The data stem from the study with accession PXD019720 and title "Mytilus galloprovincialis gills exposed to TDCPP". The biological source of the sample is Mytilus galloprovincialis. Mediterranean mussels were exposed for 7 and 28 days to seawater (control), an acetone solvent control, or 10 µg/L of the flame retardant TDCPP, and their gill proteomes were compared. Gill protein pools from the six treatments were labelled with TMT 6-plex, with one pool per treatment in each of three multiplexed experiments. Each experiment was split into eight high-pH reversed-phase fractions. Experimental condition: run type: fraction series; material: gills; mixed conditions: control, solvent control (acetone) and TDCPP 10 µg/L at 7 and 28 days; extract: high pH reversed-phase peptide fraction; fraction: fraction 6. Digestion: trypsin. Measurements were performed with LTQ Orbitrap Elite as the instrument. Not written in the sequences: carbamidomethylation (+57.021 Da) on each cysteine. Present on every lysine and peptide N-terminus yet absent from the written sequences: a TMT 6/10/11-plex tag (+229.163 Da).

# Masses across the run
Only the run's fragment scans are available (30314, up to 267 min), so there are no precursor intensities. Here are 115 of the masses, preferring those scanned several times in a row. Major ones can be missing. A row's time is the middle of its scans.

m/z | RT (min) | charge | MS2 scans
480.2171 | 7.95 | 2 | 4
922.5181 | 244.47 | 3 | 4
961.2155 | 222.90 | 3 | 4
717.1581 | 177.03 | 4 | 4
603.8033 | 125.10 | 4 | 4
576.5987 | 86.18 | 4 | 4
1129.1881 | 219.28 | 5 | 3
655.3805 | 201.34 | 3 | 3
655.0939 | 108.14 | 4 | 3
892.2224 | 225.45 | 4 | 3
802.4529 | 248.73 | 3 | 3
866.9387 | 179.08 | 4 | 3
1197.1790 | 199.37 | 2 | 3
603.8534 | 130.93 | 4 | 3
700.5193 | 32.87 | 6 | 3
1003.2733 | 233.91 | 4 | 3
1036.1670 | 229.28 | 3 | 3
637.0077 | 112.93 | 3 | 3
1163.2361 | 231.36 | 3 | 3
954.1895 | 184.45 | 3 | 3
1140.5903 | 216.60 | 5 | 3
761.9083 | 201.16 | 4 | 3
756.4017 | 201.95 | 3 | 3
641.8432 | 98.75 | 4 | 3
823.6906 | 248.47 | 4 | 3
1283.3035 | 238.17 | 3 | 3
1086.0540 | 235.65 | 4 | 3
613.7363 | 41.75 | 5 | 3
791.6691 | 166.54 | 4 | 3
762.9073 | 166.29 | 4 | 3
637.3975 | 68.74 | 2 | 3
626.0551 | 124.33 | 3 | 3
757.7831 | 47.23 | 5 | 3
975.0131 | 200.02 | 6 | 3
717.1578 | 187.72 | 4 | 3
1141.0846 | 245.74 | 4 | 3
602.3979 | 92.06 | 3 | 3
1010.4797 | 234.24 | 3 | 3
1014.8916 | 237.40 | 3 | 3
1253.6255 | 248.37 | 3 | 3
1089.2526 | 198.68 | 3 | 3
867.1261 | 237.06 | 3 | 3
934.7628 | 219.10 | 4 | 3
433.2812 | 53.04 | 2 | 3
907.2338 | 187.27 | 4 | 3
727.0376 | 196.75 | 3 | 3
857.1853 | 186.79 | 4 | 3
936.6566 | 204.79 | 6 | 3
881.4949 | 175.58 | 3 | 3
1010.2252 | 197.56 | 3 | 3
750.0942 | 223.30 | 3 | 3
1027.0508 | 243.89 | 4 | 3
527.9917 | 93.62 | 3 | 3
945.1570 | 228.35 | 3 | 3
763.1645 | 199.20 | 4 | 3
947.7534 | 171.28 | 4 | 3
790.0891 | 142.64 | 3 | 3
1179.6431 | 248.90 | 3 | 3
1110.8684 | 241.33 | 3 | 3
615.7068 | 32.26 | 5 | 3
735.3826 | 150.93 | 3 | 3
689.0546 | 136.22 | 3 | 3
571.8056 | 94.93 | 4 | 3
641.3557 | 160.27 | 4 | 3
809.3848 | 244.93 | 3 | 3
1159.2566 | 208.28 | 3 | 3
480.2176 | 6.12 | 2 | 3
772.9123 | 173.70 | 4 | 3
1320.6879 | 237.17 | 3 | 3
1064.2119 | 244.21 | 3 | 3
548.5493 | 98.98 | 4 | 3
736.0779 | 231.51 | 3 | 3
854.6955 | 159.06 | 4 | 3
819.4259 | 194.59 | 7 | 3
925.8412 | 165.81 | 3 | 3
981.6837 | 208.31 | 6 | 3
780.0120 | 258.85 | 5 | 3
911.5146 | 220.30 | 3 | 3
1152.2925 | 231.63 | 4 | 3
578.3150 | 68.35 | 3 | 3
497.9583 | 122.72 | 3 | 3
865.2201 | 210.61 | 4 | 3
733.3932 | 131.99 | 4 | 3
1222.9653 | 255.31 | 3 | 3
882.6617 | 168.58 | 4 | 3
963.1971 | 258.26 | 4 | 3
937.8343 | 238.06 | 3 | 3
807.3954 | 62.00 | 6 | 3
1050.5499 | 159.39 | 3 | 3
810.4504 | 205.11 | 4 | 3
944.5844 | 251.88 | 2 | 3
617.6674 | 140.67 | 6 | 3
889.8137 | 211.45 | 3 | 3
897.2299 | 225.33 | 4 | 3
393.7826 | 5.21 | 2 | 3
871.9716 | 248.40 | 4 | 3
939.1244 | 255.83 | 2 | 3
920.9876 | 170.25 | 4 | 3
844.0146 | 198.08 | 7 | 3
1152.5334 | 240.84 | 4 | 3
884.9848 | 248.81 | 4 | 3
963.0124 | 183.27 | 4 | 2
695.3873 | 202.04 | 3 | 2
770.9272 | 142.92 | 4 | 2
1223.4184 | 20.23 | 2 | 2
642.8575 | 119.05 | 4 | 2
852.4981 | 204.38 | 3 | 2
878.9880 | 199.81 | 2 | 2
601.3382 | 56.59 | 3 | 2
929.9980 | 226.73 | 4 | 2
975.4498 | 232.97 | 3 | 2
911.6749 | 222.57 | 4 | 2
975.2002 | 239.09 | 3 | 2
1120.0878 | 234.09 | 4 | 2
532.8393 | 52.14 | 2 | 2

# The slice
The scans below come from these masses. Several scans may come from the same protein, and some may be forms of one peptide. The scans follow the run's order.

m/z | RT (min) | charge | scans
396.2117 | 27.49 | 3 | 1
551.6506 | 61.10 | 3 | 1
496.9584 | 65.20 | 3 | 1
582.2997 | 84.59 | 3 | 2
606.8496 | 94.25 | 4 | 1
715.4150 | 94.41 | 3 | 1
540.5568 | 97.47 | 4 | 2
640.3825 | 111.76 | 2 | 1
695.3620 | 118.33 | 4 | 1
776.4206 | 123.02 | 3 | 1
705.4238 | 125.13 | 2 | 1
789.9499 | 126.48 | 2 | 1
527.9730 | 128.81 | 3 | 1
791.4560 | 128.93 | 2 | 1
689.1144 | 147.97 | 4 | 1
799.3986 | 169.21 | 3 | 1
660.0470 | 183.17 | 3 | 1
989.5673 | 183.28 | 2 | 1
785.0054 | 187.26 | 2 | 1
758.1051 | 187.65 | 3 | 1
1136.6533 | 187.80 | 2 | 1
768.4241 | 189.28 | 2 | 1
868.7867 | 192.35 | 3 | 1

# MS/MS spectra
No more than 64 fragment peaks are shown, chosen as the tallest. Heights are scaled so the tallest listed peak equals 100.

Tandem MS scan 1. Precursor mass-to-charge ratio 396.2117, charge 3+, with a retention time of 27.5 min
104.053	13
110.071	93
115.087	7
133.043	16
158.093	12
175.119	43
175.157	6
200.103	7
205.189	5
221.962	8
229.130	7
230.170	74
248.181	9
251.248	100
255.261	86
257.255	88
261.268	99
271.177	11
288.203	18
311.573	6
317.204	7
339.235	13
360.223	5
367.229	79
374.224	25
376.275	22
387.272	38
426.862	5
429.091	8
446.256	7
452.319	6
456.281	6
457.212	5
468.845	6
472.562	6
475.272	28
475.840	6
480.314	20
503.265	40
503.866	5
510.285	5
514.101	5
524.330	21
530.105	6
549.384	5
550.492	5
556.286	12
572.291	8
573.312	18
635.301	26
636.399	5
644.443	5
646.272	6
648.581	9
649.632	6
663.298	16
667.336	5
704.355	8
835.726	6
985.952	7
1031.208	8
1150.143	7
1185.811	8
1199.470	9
Proposed peptides:
1. SGECHVLR | 99%
What each peak is: imm(H) 110.071, intact tag 230.170, y1 175.119, b3 503.265, y3 387.272, a3 475.272, a4 635.301, b2 374.224, y4 524.330, y2 288.203, b4 663.298, imm(C(cam)) 133.043, y1-17 158.093, y2-17 271.177, b1 317.204, y5-17 667.336

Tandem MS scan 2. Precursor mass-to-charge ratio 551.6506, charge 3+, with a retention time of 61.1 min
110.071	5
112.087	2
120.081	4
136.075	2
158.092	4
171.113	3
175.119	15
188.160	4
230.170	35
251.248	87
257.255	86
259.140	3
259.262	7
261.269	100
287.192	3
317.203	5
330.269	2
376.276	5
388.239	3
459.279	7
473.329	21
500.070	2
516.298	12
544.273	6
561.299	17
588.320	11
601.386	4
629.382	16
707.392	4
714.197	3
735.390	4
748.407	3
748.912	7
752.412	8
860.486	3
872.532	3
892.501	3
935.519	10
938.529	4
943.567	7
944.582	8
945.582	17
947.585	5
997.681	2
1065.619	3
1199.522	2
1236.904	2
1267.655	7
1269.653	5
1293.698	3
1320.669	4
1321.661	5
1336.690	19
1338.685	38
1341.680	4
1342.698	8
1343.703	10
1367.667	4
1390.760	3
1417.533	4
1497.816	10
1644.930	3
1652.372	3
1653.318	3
Proposed peptides:
1. GTAEFKPTSTR | 90%
What each peak is: intact tag 230.170, y5 561.299, y1 175.119, b4 588.320, b3 459.279, y5-17 544.273, imm(F) 120.081, b5 735.390, y1-17 158.092, a5 707.392, b2 388.239, y2-17 259.140, y7 1065.619, b1 287.192, imm(R-17) 112.087

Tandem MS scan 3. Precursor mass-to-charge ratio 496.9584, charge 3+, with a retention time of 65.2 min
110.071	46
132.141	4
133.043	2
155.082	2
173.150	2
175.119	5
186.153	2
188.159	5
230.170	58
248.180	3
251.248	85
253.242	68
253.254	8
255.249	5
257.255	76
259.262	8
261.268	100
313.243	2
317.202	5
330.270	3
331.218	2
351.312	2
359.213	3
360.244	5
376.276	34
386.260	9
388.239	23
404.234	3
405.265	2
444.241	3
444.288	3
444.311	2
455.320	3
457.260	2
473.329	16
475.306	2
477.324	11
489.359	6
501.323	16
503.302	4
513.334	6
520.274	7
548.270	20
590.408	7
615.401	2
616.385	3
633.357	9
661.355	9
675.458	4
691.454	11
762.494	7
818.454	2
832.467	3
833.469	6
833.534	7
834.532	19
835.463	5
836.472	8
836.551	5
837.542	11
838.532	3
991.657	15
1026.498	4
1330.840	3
Proposed peptides:
1. GTCIHTLTK | 98%
What each peak is: intact tag 230.170, imm(H) 110.071, y1 376.276, b2 388.239, b3 548.270, y2 477.324, y4 691.454, b4 661.355, a4 633.357, y3 590.408, a3 520.274, a2 360.244, imm(C(cam)) 133.043

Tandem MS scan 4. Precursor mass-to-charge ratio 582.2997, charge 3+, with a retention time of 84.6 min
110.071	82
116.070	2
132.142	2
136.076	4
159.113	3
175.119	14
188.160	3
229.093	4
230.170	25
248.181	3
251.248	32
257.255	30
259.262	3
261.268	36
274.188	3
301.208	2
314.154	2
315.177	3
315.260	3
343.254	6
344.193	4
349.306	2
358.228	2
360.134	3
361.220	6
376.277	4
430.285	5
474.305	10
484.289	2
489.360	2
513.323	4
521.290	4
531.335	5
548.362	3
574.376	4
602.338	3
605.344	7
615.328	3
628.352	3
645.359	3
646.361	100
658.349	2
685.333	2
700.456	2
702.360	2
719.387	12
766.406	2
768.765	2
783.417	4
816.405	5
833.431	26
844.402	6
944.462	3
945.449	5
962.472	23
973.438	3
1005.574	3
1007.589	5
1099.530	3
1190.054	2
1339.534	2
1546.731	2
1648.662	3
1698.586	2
Proposed peptides:
1. ISTDHENNMLSVR | 99%
What each peak is: b4 646.361, imm(H) 110.071, y7 833.431, intact tag 230.170, y8 962.472, y1 175.119, y6 719.387, y4 474.305, y5 605.344, y3 361.220, b1 343.254, y7-17 816.405, b2 430.285, b3 531.335, y8-17 945.449, internal NN 229.093, y3-17 344.193, b5 783.417, b3-18 513.323, y9 1099.530, y8-18 944.462, a1 315.260, internal NNM 360.134, y2 274.188, b4-18 628.352, y6-17 702.360

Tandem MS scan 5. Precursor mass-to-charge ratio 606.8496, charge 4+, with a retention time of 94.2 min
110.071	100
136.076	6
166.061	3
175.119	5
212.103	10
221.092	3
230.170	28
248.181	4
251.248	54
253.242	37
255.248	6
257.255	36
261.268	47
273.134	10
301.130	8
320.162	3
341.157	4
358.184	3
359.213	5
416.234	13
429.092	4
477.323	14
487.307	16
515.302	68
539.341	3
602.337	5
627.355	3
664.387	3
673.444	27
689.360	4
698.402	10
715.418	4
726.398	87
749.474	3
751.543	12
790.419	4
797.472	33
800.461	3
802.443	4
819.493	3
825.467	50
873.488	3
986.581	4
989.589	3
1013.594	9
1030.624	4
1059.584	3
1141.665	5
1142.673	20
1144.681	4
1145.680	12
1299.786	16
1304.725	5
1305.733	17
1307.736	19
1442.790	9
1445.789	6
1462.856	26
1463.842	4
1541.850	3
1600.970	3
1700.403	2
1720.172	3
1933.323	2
Proposed peptides:
1. EGVPNVHYGVIGSGRPVTK | 99%
What each peak is: imm(H) 110.071, b5 726.398, b3 515.302, b6 825.467, a6 797.472, intact tag 230.170, y4 673.444, y12 1462.856, y7^2 487.307, y11 1299.786, y2 477.323, b2 416.234, a5 698.402, internal PN 212.103, internal HY-28 273.134, y8-17 1013.594, internal HY 301.130, imm(Y) 136.076, b1 359.213, y8 1030.624, y13^2 800.461, internal YG 221.092, internal YGV 320.162, internal GSGR 358.184

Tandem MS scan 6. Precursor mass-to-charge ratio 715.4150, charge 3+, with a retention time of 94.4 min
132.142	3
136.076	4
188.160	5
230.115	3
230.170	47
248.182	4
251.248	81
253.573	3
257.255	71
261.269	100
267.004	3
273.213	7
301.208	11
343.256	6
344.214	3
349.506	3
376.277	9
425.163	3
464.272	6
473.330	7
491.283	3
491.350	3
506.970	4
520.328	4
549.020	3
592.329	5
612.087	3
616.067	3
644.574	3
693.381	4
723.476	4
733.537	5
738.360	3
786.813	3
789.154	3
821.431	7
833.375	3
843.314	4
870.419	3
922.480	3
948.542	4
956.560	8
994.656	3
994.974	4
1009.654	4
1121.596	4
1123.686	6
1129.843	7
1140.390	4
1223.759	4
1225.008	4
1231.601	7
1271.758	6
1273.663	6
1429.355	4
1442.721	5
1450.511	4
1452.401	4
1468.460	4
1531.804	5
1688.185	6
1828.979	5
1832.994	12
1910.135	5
Proposed peptides:
1. AYQTQTVNEFKK | 90%
What each peak is: intact tag 230.170, b1 301.208, y1 376.277, b5 821.431, a1 273.213, b2 464.272, y5 1123.686, y2 733.537, b3 592.329, y4 1009.654, imm(Y) 136.076, b4 693.381, b6 922.480

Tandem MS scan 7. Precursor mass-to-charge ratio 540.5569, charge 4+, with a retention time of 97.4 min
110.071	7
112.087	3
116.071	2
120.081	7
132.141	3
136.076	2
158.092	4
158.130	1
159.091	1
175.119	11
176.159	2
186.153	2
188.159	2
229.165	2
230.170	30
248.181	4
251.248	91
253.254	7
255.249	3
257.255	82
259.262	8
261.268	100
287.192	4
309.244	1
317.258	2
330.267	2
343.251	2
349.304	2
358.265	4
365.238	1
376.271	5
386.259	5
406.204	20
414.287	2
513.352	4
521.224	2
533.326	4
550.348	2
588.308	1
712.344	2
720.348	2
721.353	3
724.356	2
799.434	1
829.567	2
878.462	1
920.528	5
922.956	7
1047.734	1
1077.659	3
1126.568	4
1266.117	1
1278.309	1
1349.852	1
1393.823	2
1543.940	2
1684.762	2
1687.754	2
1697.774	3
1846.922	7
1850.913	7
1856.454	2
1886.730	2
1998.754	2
Proposed peptides:
1. GVFKEFDKDSSGR | 90%
What each peak is: intact tag 230.170, y4 406.204, y1 175.119, imm(F) 120.081, b2 386.259, y1-17 158.092, b3 533.326, b1 287.192, a2 358.265, imm(R-17) 112.087

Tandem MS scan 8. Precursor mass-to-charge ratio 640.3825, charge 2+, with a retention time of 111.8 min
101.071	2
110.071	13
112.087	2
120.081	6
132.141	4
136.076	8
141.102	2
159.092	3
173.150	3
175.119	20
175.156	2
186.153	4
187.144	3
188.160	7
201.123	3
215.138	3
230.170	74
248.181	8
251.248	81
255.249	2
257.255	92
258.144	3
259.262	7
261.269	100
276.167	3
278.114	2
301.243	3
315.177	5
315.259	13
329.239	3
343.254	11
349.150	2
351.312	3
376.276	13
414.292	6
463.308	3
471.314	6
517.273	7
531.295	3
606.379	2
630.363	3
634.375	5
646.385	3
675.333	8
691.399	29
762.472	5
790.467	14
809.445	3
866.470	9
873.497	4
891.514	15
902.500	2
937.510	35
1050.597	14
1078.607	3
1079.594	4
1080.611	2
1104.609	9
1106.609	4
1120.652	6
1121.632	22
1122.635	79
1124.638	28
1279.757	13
Proposed peptides:
1. IAGYGVTITR | 99%
What each peak is: intact tag 230.170, y9 937.510, b5 691.399, y1 175.119, b7 891.514, b6 790.467, prec 1279.757, a1 315.259, b1 343.254, y8 866.470, imm(Y) 136.076, b2 414.292, b3 471.314, b4 634.375, a6 762.472, b7-18 873.497, y6 646.385, y2 276.167, y7 809.445, internal GVT 258.144, a4 606.379, internal GYG 278.114, imm(R-17) 112.087, internal AGYG 349.150

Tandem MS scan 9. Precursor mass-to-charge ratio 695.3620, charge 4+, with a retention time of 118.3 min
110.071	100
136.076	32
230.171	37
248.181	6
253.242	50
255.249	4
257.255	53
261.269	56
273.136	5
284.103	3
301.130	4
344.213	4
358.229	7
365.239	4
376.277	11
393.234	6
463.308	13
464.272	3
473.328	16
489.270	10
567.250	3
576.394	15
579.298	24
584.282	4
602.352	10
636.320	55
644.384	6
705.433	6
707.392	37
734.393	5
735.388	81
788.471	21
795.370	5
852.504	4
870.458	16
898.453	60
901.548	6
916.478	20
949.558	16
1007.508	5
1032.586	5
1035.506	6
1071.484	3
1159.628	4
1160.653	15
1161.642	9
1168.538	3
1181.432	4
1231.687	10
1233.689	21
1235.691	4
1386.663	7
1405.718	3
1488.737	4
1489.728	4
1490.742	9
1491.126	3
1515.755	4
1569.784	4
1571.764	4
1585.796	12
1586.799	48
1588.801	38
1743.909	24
Proposed peptides:
1. YADGVYHPSGADRPNPFELSK | 99%
What each peak is: imm(H) 110.071, b5 735.388, b6 898.453, b4 636.320, intact tag 230.171, y10-18^2 707.392, imm(Y) 136.076, b3 579.298, a6 870.458, y6 949.558, y3 576.394, y8 1160.653, y2 463.308, y1 376.277, b1 393.234, y4 705.433, b7 1035.506, internal YH-28 273.136, internal PSGADR 584.282, y5 852.504, y4-18^2 344.213, a1 365.239, internal YH 301.130, b2 464.272

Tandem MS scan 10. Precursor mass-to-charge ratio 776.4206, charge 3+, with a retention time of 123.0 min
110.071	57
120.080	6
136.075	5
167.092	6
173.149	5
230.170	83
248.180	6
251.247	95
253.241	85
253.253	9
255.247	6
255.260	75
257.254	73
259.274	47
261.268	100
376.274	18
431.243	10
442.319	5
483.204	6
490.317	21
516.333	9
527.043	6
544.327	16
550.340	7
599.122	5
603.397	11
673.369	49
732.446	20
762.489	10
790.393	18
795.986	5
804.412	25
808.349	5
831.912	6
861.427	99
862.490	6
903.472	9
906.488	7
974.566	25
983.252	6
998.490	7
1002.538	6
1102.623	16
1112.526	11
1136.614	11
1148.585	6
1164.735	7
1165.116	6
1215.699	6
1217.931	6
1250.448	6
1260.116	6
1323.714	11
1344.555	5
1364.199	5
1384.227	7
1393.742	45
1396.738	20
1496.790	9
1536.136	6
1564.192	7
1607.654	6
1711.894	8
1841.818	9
Proposed peptides:
1. SNLEMGHNLQLEELNK | 99%
What each peak is: b6 861.427, intact tag 230.170, imm(H) 110.071, b4 673.369, y6 974.566, b5 804.412, y2 490.317, y4 732.446, y1 376.274, y7 1102.623, b3 544.327, b8 1112.526, y3 603.397, b2 431.243, a3 516.333, b7 998.490, y8 1215.699

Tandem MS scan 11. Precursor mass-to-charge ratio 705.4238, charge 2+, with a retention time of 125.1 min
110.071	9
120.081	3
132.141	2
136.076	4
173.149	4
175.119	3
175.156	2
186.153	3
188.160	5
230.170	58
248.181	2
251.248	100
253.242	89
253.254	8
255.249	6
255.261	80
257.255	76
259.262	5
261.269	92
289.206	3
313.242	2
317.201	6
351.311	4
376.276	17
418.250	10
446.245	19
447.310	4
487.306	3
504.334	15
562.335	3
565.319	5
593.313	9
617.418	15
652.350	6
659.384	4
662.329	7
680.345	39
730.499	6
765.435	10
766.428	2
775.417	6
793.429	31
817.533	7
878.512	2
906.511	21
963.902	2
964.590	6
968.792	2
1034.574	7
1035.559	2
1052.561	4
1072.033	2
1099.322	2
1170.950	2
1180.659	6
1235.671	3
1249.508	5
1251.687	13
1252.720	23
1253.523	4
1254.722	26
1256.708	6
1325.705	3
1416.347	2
Proposed peptides:
1. SEFSIIQK | 99%
What each peak is: intact tag 230.170, b4 680.345, b5 793.429, b6 906.511, b2 446.245, y1 376.276, y3 617.418, y2 504.334, a5 765.435, a2 418.250, b3 593.313, y5 817.533, b4-18 662.329, b7 1034.574, b1 317.201, a4 652.350, y4 730.499, b5-18 775.417, a3 565.319, imm(F) 120.081, a1 289.206, y2-17 487.306, a6 878.512

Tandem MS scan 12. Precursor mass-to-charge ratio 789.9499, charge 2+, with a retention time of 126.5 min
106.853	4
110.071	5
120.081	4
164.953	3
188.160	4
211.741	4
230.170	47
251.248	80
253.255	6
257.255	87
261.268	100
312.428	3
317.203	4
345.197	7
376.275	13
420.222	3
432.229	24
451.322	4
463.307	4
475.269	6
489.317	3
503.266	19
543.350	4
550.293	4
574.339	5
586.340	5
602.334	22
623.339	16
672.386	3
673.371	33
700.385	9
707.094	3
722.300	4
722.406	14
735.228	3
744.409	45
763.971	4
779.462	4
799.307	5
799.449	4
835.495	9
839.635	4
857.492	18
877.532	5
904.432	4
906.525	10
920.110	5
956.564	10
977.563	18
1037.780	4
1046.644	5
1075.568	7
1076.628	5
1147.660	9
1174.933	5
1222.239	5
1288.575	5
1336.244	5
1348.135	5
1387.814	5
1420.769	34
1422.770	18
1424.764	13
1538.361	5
Proposed peptides:
1. SDAVAAIVCSK | 99%
What each peak is: intact tag 230.170, b6 744.409, b5 673.371, b2 432.229, b4 602.334, b3 503.266, y7 977.563, b7 857.492, y3 623.339, y4 722.406, y1 376.275, b8 956.564, y6 906.525, y5 835.495, y9 1147.660, a3 475.269, y9^2 574.339, y8 1076.628, b1 317.203, y2 463.307

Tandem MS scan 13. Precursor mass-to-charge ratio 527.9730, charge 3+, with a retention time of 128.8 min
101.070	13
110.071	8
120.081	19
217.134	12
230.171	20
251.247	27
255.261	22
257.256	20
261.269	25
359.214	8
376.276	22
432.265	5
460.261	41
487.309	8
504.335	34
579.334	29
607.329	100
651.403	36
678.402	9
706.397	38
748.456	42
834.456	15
Proposed peptides:
1. ETFVQPFQK | 99%
What each peak is: b3 607.329, y4 748.456, b2 460.261, b4 706.397, y3 651.403, y2 504.335, a3 579.334, y1 376.276, intact tag 230.171, imm(F) 120.081, b5 834.456, imm(Q) 101.070, a4 678.402, b1 359.214, y2-17 487.309, a2 432.265

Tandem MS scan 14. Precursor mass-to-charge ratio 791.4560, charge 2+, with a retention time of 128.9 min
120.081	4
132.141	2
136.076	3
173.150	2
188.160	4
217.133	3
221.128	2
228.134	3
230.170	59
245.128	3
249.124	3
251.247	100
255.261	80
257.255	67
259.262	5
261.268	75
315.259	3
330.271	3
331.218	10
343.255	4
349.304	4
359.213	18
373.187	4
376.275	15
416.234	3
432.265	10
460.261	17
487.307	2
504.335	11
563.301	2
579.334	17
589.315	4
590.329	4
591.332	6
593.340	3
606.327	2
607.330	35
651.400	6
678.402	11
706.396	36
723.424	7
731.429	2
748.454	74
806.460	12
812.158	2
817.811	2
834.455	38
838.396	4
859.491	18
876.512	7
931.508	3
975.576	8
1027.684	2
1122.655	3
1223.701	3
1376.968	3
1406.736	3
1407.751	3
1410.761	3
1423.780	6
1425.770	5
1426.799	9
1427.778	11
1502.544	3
The same neutral mass as scan 13, in a different charge state and at about the same time. Shared peaks include that scan's b2, b3, b4, b5, y1, y2, y3 and y4.
Proposed peptides:
1. ETFVQPFQK | 99%
What each peak is: y4 748.454, intact tag 230.170, b5 834.455, b4 706.396, b3 607.330, b1 359.213, y5-17 859.491, b2 460.261, a3 579.334, y1 376.275, a5 806.460, y2 504.335, a4 678.402, a1 331.218, a2 432.265, y6 975.576, y5 876.512, y3 651.400, imm(F) 120.081, b3-18 589.315, internal QPF 373.187, y7 1122.655, b6 931.508, y8 1223.701, y2-17 487.307, y4-17 731.429

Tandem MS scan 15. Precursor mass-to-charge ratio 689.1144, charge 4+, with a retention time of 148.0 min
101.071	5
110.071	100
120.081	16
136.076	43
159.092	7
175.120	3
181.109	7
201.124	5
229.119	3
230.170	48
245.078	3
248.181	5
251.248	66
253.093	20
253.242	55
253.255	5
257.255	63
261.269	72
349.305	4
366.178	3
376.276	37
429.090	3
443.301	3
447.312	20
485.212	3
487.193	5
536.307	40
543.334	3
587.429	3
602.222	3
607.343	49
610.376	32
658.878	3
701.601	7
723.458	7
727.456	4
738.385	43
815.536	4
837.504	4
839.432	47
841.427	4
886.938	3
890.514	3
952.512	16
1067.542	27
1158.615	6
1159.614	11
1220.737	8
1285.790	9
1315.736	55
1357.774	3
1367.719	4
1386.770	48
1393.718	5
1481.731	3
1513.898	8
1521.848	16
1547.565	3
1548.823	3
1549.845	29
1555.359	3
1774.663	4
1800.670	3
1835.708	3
Proposed peptides:
1. KLGQWEDAYHDLTMACK | 99%
What each peak is: imm(H) 110.071, b7 1315.736, y3 607.343, intact tag 230.170, b8 1386.770, y5 839.432, imm(Y) 136.076, y4 738.385, y2 536.307, y1 376.276, b9 1549.845, y7 1067.542, internal HD 253.093, y6 952.512, a9 1521.848, imm(W) 159.092, imm(Q) 101.071, internal DL-28 201.124, internal DAYH 487.193, b1 587.429, internal DL 229.119, internal ED 245.078, b4^2 443.301, internal HDL 366.178

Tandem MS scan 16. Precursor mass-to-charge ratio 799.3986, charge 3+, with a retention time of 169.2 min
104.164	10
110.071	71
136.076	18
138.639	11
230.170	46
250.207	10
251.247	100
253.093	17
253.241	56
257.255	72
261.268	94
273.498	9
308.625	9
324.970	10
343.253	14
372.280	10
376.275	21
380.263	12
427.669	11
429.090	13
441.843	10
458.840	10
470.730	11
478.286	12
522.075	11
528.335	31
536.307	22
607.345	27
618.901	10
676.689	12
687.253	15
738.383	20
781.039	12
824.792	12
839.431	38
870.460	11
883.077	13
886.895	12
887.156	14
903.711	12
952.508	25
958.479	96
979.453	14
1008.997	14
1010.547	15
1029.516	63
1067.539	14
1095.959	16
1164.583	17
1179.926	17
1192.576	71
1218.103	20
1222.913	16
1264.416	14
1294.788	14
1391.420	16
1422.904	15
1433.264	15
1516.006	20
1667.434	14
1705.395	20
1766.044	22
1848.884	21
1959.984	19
Relative to scan 15, this peptide measures about 357.25 Da lighter. Recurring here: that scan's y1, y2, y3, y4, y5, y6 and y7. Moved by the same mass: that scan's b7 to 958.479 (b6 here), b8 to 1029.516 (b7 here), b9 to 1192.576 (b8 here).
Proposed peptides:
1. LGQWEDAYHDLTMACK | 99%
What each peak is: b6 958.479, imm(H) 110.071, b8 1192.576, b7 1029.516, intact tag 230.170, y5 839.431, b3 528.335, y3 607.345, y6 952.508, y2 536.307, y1 376.275, y4 738.383, imm(Y) 136.076, a8 1164.583, b1 343.253, y7 1067.539, b13-17^2 886.895, a2 372.280

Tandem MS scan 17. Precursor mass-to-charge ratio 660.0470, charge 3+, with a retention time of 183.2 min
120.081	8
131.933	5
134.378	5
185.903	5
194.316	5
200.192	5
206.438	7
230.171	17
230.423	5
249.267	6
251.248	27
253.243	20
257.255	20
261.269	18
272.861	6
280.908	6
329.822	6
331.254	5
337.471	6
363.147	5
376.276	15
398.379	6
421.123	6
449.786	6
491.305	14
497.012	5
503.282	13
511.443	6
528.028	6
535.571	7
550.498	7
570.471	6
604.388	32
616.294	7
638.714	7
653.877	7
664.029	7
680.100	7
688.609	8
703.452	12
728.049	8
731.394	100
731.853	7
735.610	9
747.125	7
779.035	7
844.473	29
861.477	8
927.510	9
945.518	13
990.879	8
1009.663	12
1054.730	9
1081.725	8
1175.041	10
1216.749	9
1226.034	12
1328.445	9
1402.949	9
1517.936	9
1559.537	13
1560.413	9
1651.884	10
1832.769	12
Proposed peptides:
1. SWIDITTTQVLDK | 99%
What each peak is: b4 731.394, y3 604.388, b5 844.473, intact tag 230.171, y1 376.276, y2 491.305, b6 945.518, b2 503.282, y4 703.452, b6-18 927.510

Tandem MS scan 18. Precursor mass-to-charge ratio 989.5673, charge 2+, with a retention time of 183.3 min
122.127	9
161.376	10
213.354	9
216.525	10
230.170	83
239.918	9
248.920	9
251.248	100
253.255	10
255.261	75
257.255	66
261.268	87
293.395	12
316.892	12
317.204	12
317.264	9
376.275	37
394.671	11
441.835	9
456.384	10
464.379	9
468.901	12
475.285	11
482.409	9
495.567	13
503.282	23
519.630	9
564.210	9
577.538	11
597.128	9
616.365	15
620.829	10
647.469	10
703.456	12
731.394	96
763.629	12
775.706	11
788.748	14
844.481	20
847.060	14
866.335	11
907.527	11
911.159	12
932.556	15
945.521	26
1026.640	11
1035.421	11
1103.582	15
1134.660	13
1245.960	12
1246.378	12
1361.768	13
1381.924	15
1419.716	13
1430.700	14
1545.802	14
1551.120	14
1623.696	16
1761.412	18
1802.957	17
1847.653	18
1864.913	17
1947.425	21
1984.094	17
The same neutral mass as scan 17, in a different charge state and at about the same time. The peaks in common include that scan's b2, b4, b5, b6, y1 and y4.
Proposed peptides:
1. SWIDITTTQVLDK | 99%
What each peak is: b4 731.394, intact tag 230.170, y1 376.275, b6 945.521, b2 503.282, b5 844.481, b3 616.365, y6 932.556, y8 1134.660, b1 317.204, y4 703.456, a2 475.285

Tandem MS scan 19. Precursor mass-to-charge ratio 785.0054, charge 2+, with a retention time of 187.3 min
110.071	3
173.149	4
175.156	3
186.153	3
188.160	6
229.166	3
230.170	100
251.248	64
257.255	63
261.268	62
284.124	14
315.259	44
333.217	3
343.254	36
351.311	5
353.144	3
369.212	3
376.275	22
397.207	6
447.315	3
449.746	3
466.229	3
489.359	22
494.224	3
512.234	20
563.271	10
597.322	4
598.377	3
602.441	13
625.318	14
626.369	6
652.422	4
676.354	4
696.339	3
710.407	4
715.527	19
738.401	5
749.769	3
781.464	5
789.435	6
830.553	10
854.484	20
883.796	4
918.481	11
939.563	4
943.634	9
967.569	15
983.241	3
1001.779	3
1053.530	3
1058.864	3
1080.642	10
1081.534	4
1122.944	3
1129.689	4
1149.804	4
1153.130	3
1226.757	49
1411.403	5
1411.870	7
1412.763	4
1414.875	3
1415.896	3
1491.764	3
Proposed peptides:
1. LPGEIDLILK | 99%
What each peak is: intact tag 230.170, y9 1226.757, a1 315.259, b1 343.254, y1 376.275, y2 489.359, b6 854.484, internal PGEID 512.234, y4 715.527, b7 967.569, internal PGEIDL 625.318, internal PGE 284.124, y3 602.441, y5 830.553, b8 1080.642, y6 943.634, internal PGEI 397.207, b4 626.369, y8 1129.689, a7 939.563, a4 598.377
Looks chimeric with: MSDLIEYLK, charge 2, m/z 785.45; its peaks: b3 563.271, y3 652.422, b4 676.354, y4 781.464, b5 789.435, b6 918.481, b7 1081.534

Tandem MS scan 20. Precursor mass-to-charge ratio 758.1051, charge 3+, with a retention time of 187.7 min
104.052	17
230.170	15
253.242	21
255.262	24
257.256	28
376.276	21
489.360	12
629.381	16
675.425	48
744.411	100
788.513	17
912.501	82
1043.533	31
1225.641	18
Proposed peptides:
1. ITNADPAMVTIQLGELK | 99%
What each peak is: b5 744.411, b7 912.501, y4 675.425, b8 1043.533, y1 376.276, b10-18 1225.641, imm(M) 104.052, y5 788.513, b4 629.381, intact tag 230.170, y2 489.360

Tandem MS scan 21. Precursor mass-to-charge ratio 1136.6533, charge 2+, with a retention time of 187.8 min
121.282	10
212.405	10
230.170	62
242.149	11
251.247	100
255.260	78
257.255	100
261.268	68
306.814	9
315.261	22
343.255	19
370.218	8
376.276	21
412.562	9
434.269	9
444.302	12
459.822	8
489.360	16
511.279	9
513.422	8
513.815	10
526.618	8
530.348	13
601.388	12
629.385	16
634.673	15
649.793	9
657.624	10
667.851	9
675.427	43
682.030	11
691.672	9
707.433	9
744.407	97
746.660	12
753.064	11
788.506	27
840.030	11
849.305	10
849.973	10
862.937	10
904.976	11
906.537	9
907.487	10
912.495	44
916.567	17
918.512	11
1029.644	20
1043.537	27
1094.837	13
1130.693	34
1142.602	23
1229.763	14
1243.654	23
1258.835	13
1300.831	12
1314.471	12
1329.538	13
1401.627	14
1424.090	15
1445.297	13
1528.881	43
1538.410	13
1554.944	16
The same neutral mass as scan 20, in a different charge state and at about the same time. Shared peaks include scan 20's b4, b5, b7, b8, y1, y2, y4 and y5.
Proposed peptides:
1. ITNADPAMVTIQLGELK | 99%
What each peak is: b5 744.407, intact tag 230.170, b7 912.495, y4 675.427, y12 1528.881, y8 1130.693, b8 1043.537, y5 788.506, b9 1142.602, b10 1243.654, a1 315.261, y1 376.276, y7 1029.644, b1 343.255, y6 916.567, y2 489.360, b4 629.385, y9 1229.763, a3 530.348, a4 601.388, b2 444.302

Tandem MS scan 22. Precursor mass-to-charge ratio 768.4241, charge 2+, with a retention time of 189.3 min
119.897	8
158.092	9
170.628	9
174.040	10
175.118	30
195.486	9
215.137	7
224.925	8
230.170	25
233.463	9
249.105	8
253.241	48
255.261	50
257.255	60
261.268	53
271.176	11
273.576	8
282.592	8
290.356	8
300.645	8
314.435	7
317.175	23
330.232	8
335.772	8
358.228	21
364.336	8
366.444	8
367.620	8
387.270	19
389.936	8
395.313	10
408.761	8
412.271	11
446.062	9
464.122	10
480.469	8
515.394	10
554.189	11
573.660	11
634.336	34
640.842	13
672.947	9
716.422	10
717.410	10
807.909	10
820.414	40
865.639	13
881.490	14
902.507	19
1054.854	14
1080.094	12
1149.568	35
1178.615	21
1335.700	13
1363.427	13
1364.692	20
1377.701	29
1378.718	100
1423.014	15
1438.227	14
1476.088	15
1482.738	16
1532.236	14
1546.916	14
Proposed peptides:
1. QFEWLTDVIR | 99%
What each peak is: b4 820.414, b7 1149.568, b3 634.336, y1 175.118, intact tag 230.170, y9 1178.615, b1 358.228, y7 902.507, y3 387.270, y2-17 271.176, y6 716.422, y1-17 158.092, a1 330.232

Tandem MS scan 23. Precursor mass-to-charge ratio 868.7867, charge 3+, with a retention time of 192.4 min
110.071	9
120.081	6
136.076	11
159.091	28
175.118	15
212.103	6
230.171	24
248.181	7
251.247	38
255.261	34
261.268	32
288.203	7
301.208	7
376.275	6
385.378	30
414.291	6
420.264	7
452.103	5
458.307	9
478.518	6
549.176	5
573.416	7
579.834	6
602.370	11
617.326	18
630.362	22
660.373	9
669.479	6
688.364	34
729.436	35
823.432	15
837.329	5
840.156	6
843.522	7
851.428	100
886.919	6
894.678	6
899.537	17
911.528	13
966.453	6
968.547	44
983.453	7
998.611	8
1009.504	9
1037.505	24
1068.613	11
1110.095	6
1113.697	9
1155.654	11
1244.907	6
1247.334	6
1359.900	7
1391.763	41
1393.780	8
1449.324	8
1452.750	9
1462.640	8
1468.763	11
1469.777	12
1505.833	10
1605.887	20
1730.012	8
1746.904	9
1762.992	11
Proposed peptides:
1. LCNAYWVGQESVGPNIEGLIR | 99%
What each peak is: b5 851.428, y9 968.547, b4 688.364, imm(W) 159.091, b6 1037.505, intact tag 230.171, b3 617.326, a5 823.432, y1 175.118, y8 911.528, y14 isotope 1469.777, imm(Y) 136.076, y14 1468.763, y4 458.307, a6 1009.504, a4 660.373, y2 288.203
Looks chimeric with: ALSEVIGVTLPYDKLEEIR, charge 3, m/z 868.51; its peaks: b2 414.291, b4 630.362, b5 729.436, b7 899.537, b8 998.611, y9 1391.763

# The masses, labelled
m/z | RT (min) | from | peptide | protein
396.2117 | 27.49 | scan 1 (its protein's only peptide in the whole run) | SGECHVLR | Cyclic nucleotide-binding domain-containing protein (A0A8B6EWH8) (rests on one peptide)
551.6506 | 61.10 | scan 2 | GTAEFKPTSTR | protein-lysine 6-oxidase (A0A8B6BYT0)
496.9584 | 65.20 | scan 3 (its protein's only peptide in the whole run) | GTCIHTLTK | Transducin (Beta)-like 1 (A0A8B6DZA9) (rests on one peptide)
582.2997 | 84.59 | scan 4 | ISTDHENNMLSVR | NAD(P)H oxidase (H2O2-forming) (A0A8B6GX76)
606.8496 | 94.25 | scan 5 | EGVPNVHYGVIGSGRPVTK | Winged helix-turn-helix domain-containing protein (A0A8B6G020)
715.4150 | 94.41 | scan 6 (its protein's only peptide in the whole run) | AYQTQTVNEFKK | Ubiquitin carboxyl-terminal hydrolase 47 (A0A8B6CI02) (rests on one peptide)
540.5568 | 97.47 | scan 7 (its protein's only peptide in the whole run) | GVFKEFDKDSSGR | non-specific serine/threonine protein kinase (A0A8B6CMY8) (rests on one peptide)
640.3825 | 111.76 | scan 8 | IAGYGVTITR | NAD(P)H oxidase (H2O2-forming) (A0A8B6GX76)
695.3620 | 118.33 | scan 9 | YADGVYHPSGADRPNPFELSK | NAD(P)H oxidase (H2O2-forming) (A0A8B6GX76)
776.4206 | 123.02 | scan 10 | SNLEMGHNLQLEELNK | NAD(P)H oxidase (H2O2-forming) (A0A8B6GX76)
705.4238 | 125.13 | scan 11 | SEFSIIQK | EDR1/CTR1/ARMC3-like peptidase-like domain-containing protein (A0A8B6FWK6)
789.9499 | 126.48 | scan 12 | SDAVAAIVCSK | protein-lysine 6-oxidase (A0A8B6BYT0)
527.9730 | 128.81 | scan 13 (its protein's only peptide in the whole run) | ETFVQPFQK | NADH dehydrogenase [ubiquinone] 1 beta subcomplex subunit 10 (A0A8B6D4L4) (rests on one peptide)
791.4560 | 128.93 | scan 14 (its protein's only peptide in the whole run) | ETFVQPFQK | NADH dehydrogenase [ubiquinone] 1 beta subcomplex subunit 10 (A0A8B6D4L4) (rests on one peptide)
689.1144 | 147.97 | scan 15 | KLGQWEDAYHDLTMACK | Suppressor of tumorigenicity protein 13 (A0A8B6DGK3)
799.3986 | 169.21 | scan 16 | LGQWEDAYHDLTMACK | Suppressor of tumorigenicity protein 13 (A0A8B6DGK3)
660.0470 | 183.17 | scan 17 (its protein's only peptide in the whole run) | SWIDITTTQVLDK | Dynein heavy chain, axonemal (A0A8B6CV28) (rests on one peptide)
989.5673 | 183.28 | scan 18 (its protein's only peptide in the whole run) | SWIDITTTQVLDK | Dynein heavy chain, axonemal (A0A8B6CV28) (rests on one peptide)
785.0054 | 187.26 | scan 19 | LPGEIDLILK | NAD(P)H oxidase (H2O2-forming) (A0A8B6GX76)
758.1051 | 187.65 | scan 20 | ITNADPAMVTIQLGELK | Winged helix-turn-helix domain-containing protein (A0A8B6G020)
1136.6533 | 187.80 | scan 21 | ITNADPAMVTIQLGELK | Winged helix-turn-helix domain-containing protein (A0A8B6G020)
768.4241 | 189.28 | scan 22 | QFEWLTDVIR | NAD(P)H oxidase (H2O2-forming) (A0A8B6GX76)
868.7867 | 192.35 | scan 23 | LCNAYWVGQESVGPNIEGLIR | NAD(P)H oxidase (H2O2-forming) (A0A8B6GX76)

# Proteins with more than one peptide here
- Scans 2 and 12: 2 peptides of protein-lysine 6-oxidase (MGAL_10B037768, A0A8B6BYT0). These scans cover residues 681-691 and 758-768 of its 903 residues.
- Scans 4, 8, 9, 10, 19, 22 and 23: 7 peptides of NAD(P)H oxidase (H2O2-forming) (MGAL_10B090349, A0A8B6GX76). These scans cover residues 57-77, 395-415, 746-768, 834-849, 1099-1108 and 1447-1456 of its 1571 residues.
- Scans 5, 20 and 21: 2 peptides of Winged helix-turn-helix domain-containing protein (MGAL_10B088903, A0A8B6G020). These scans cover residues 80-96 and 358-376 of its 459 residues.
- Scans 15 and 16: 2 peptides of Suppressor of tumorigenicity protein 13 (MGAL_10B089954, A0A8B6DGK3). These scans cover residues 195-211 of its 416 residues.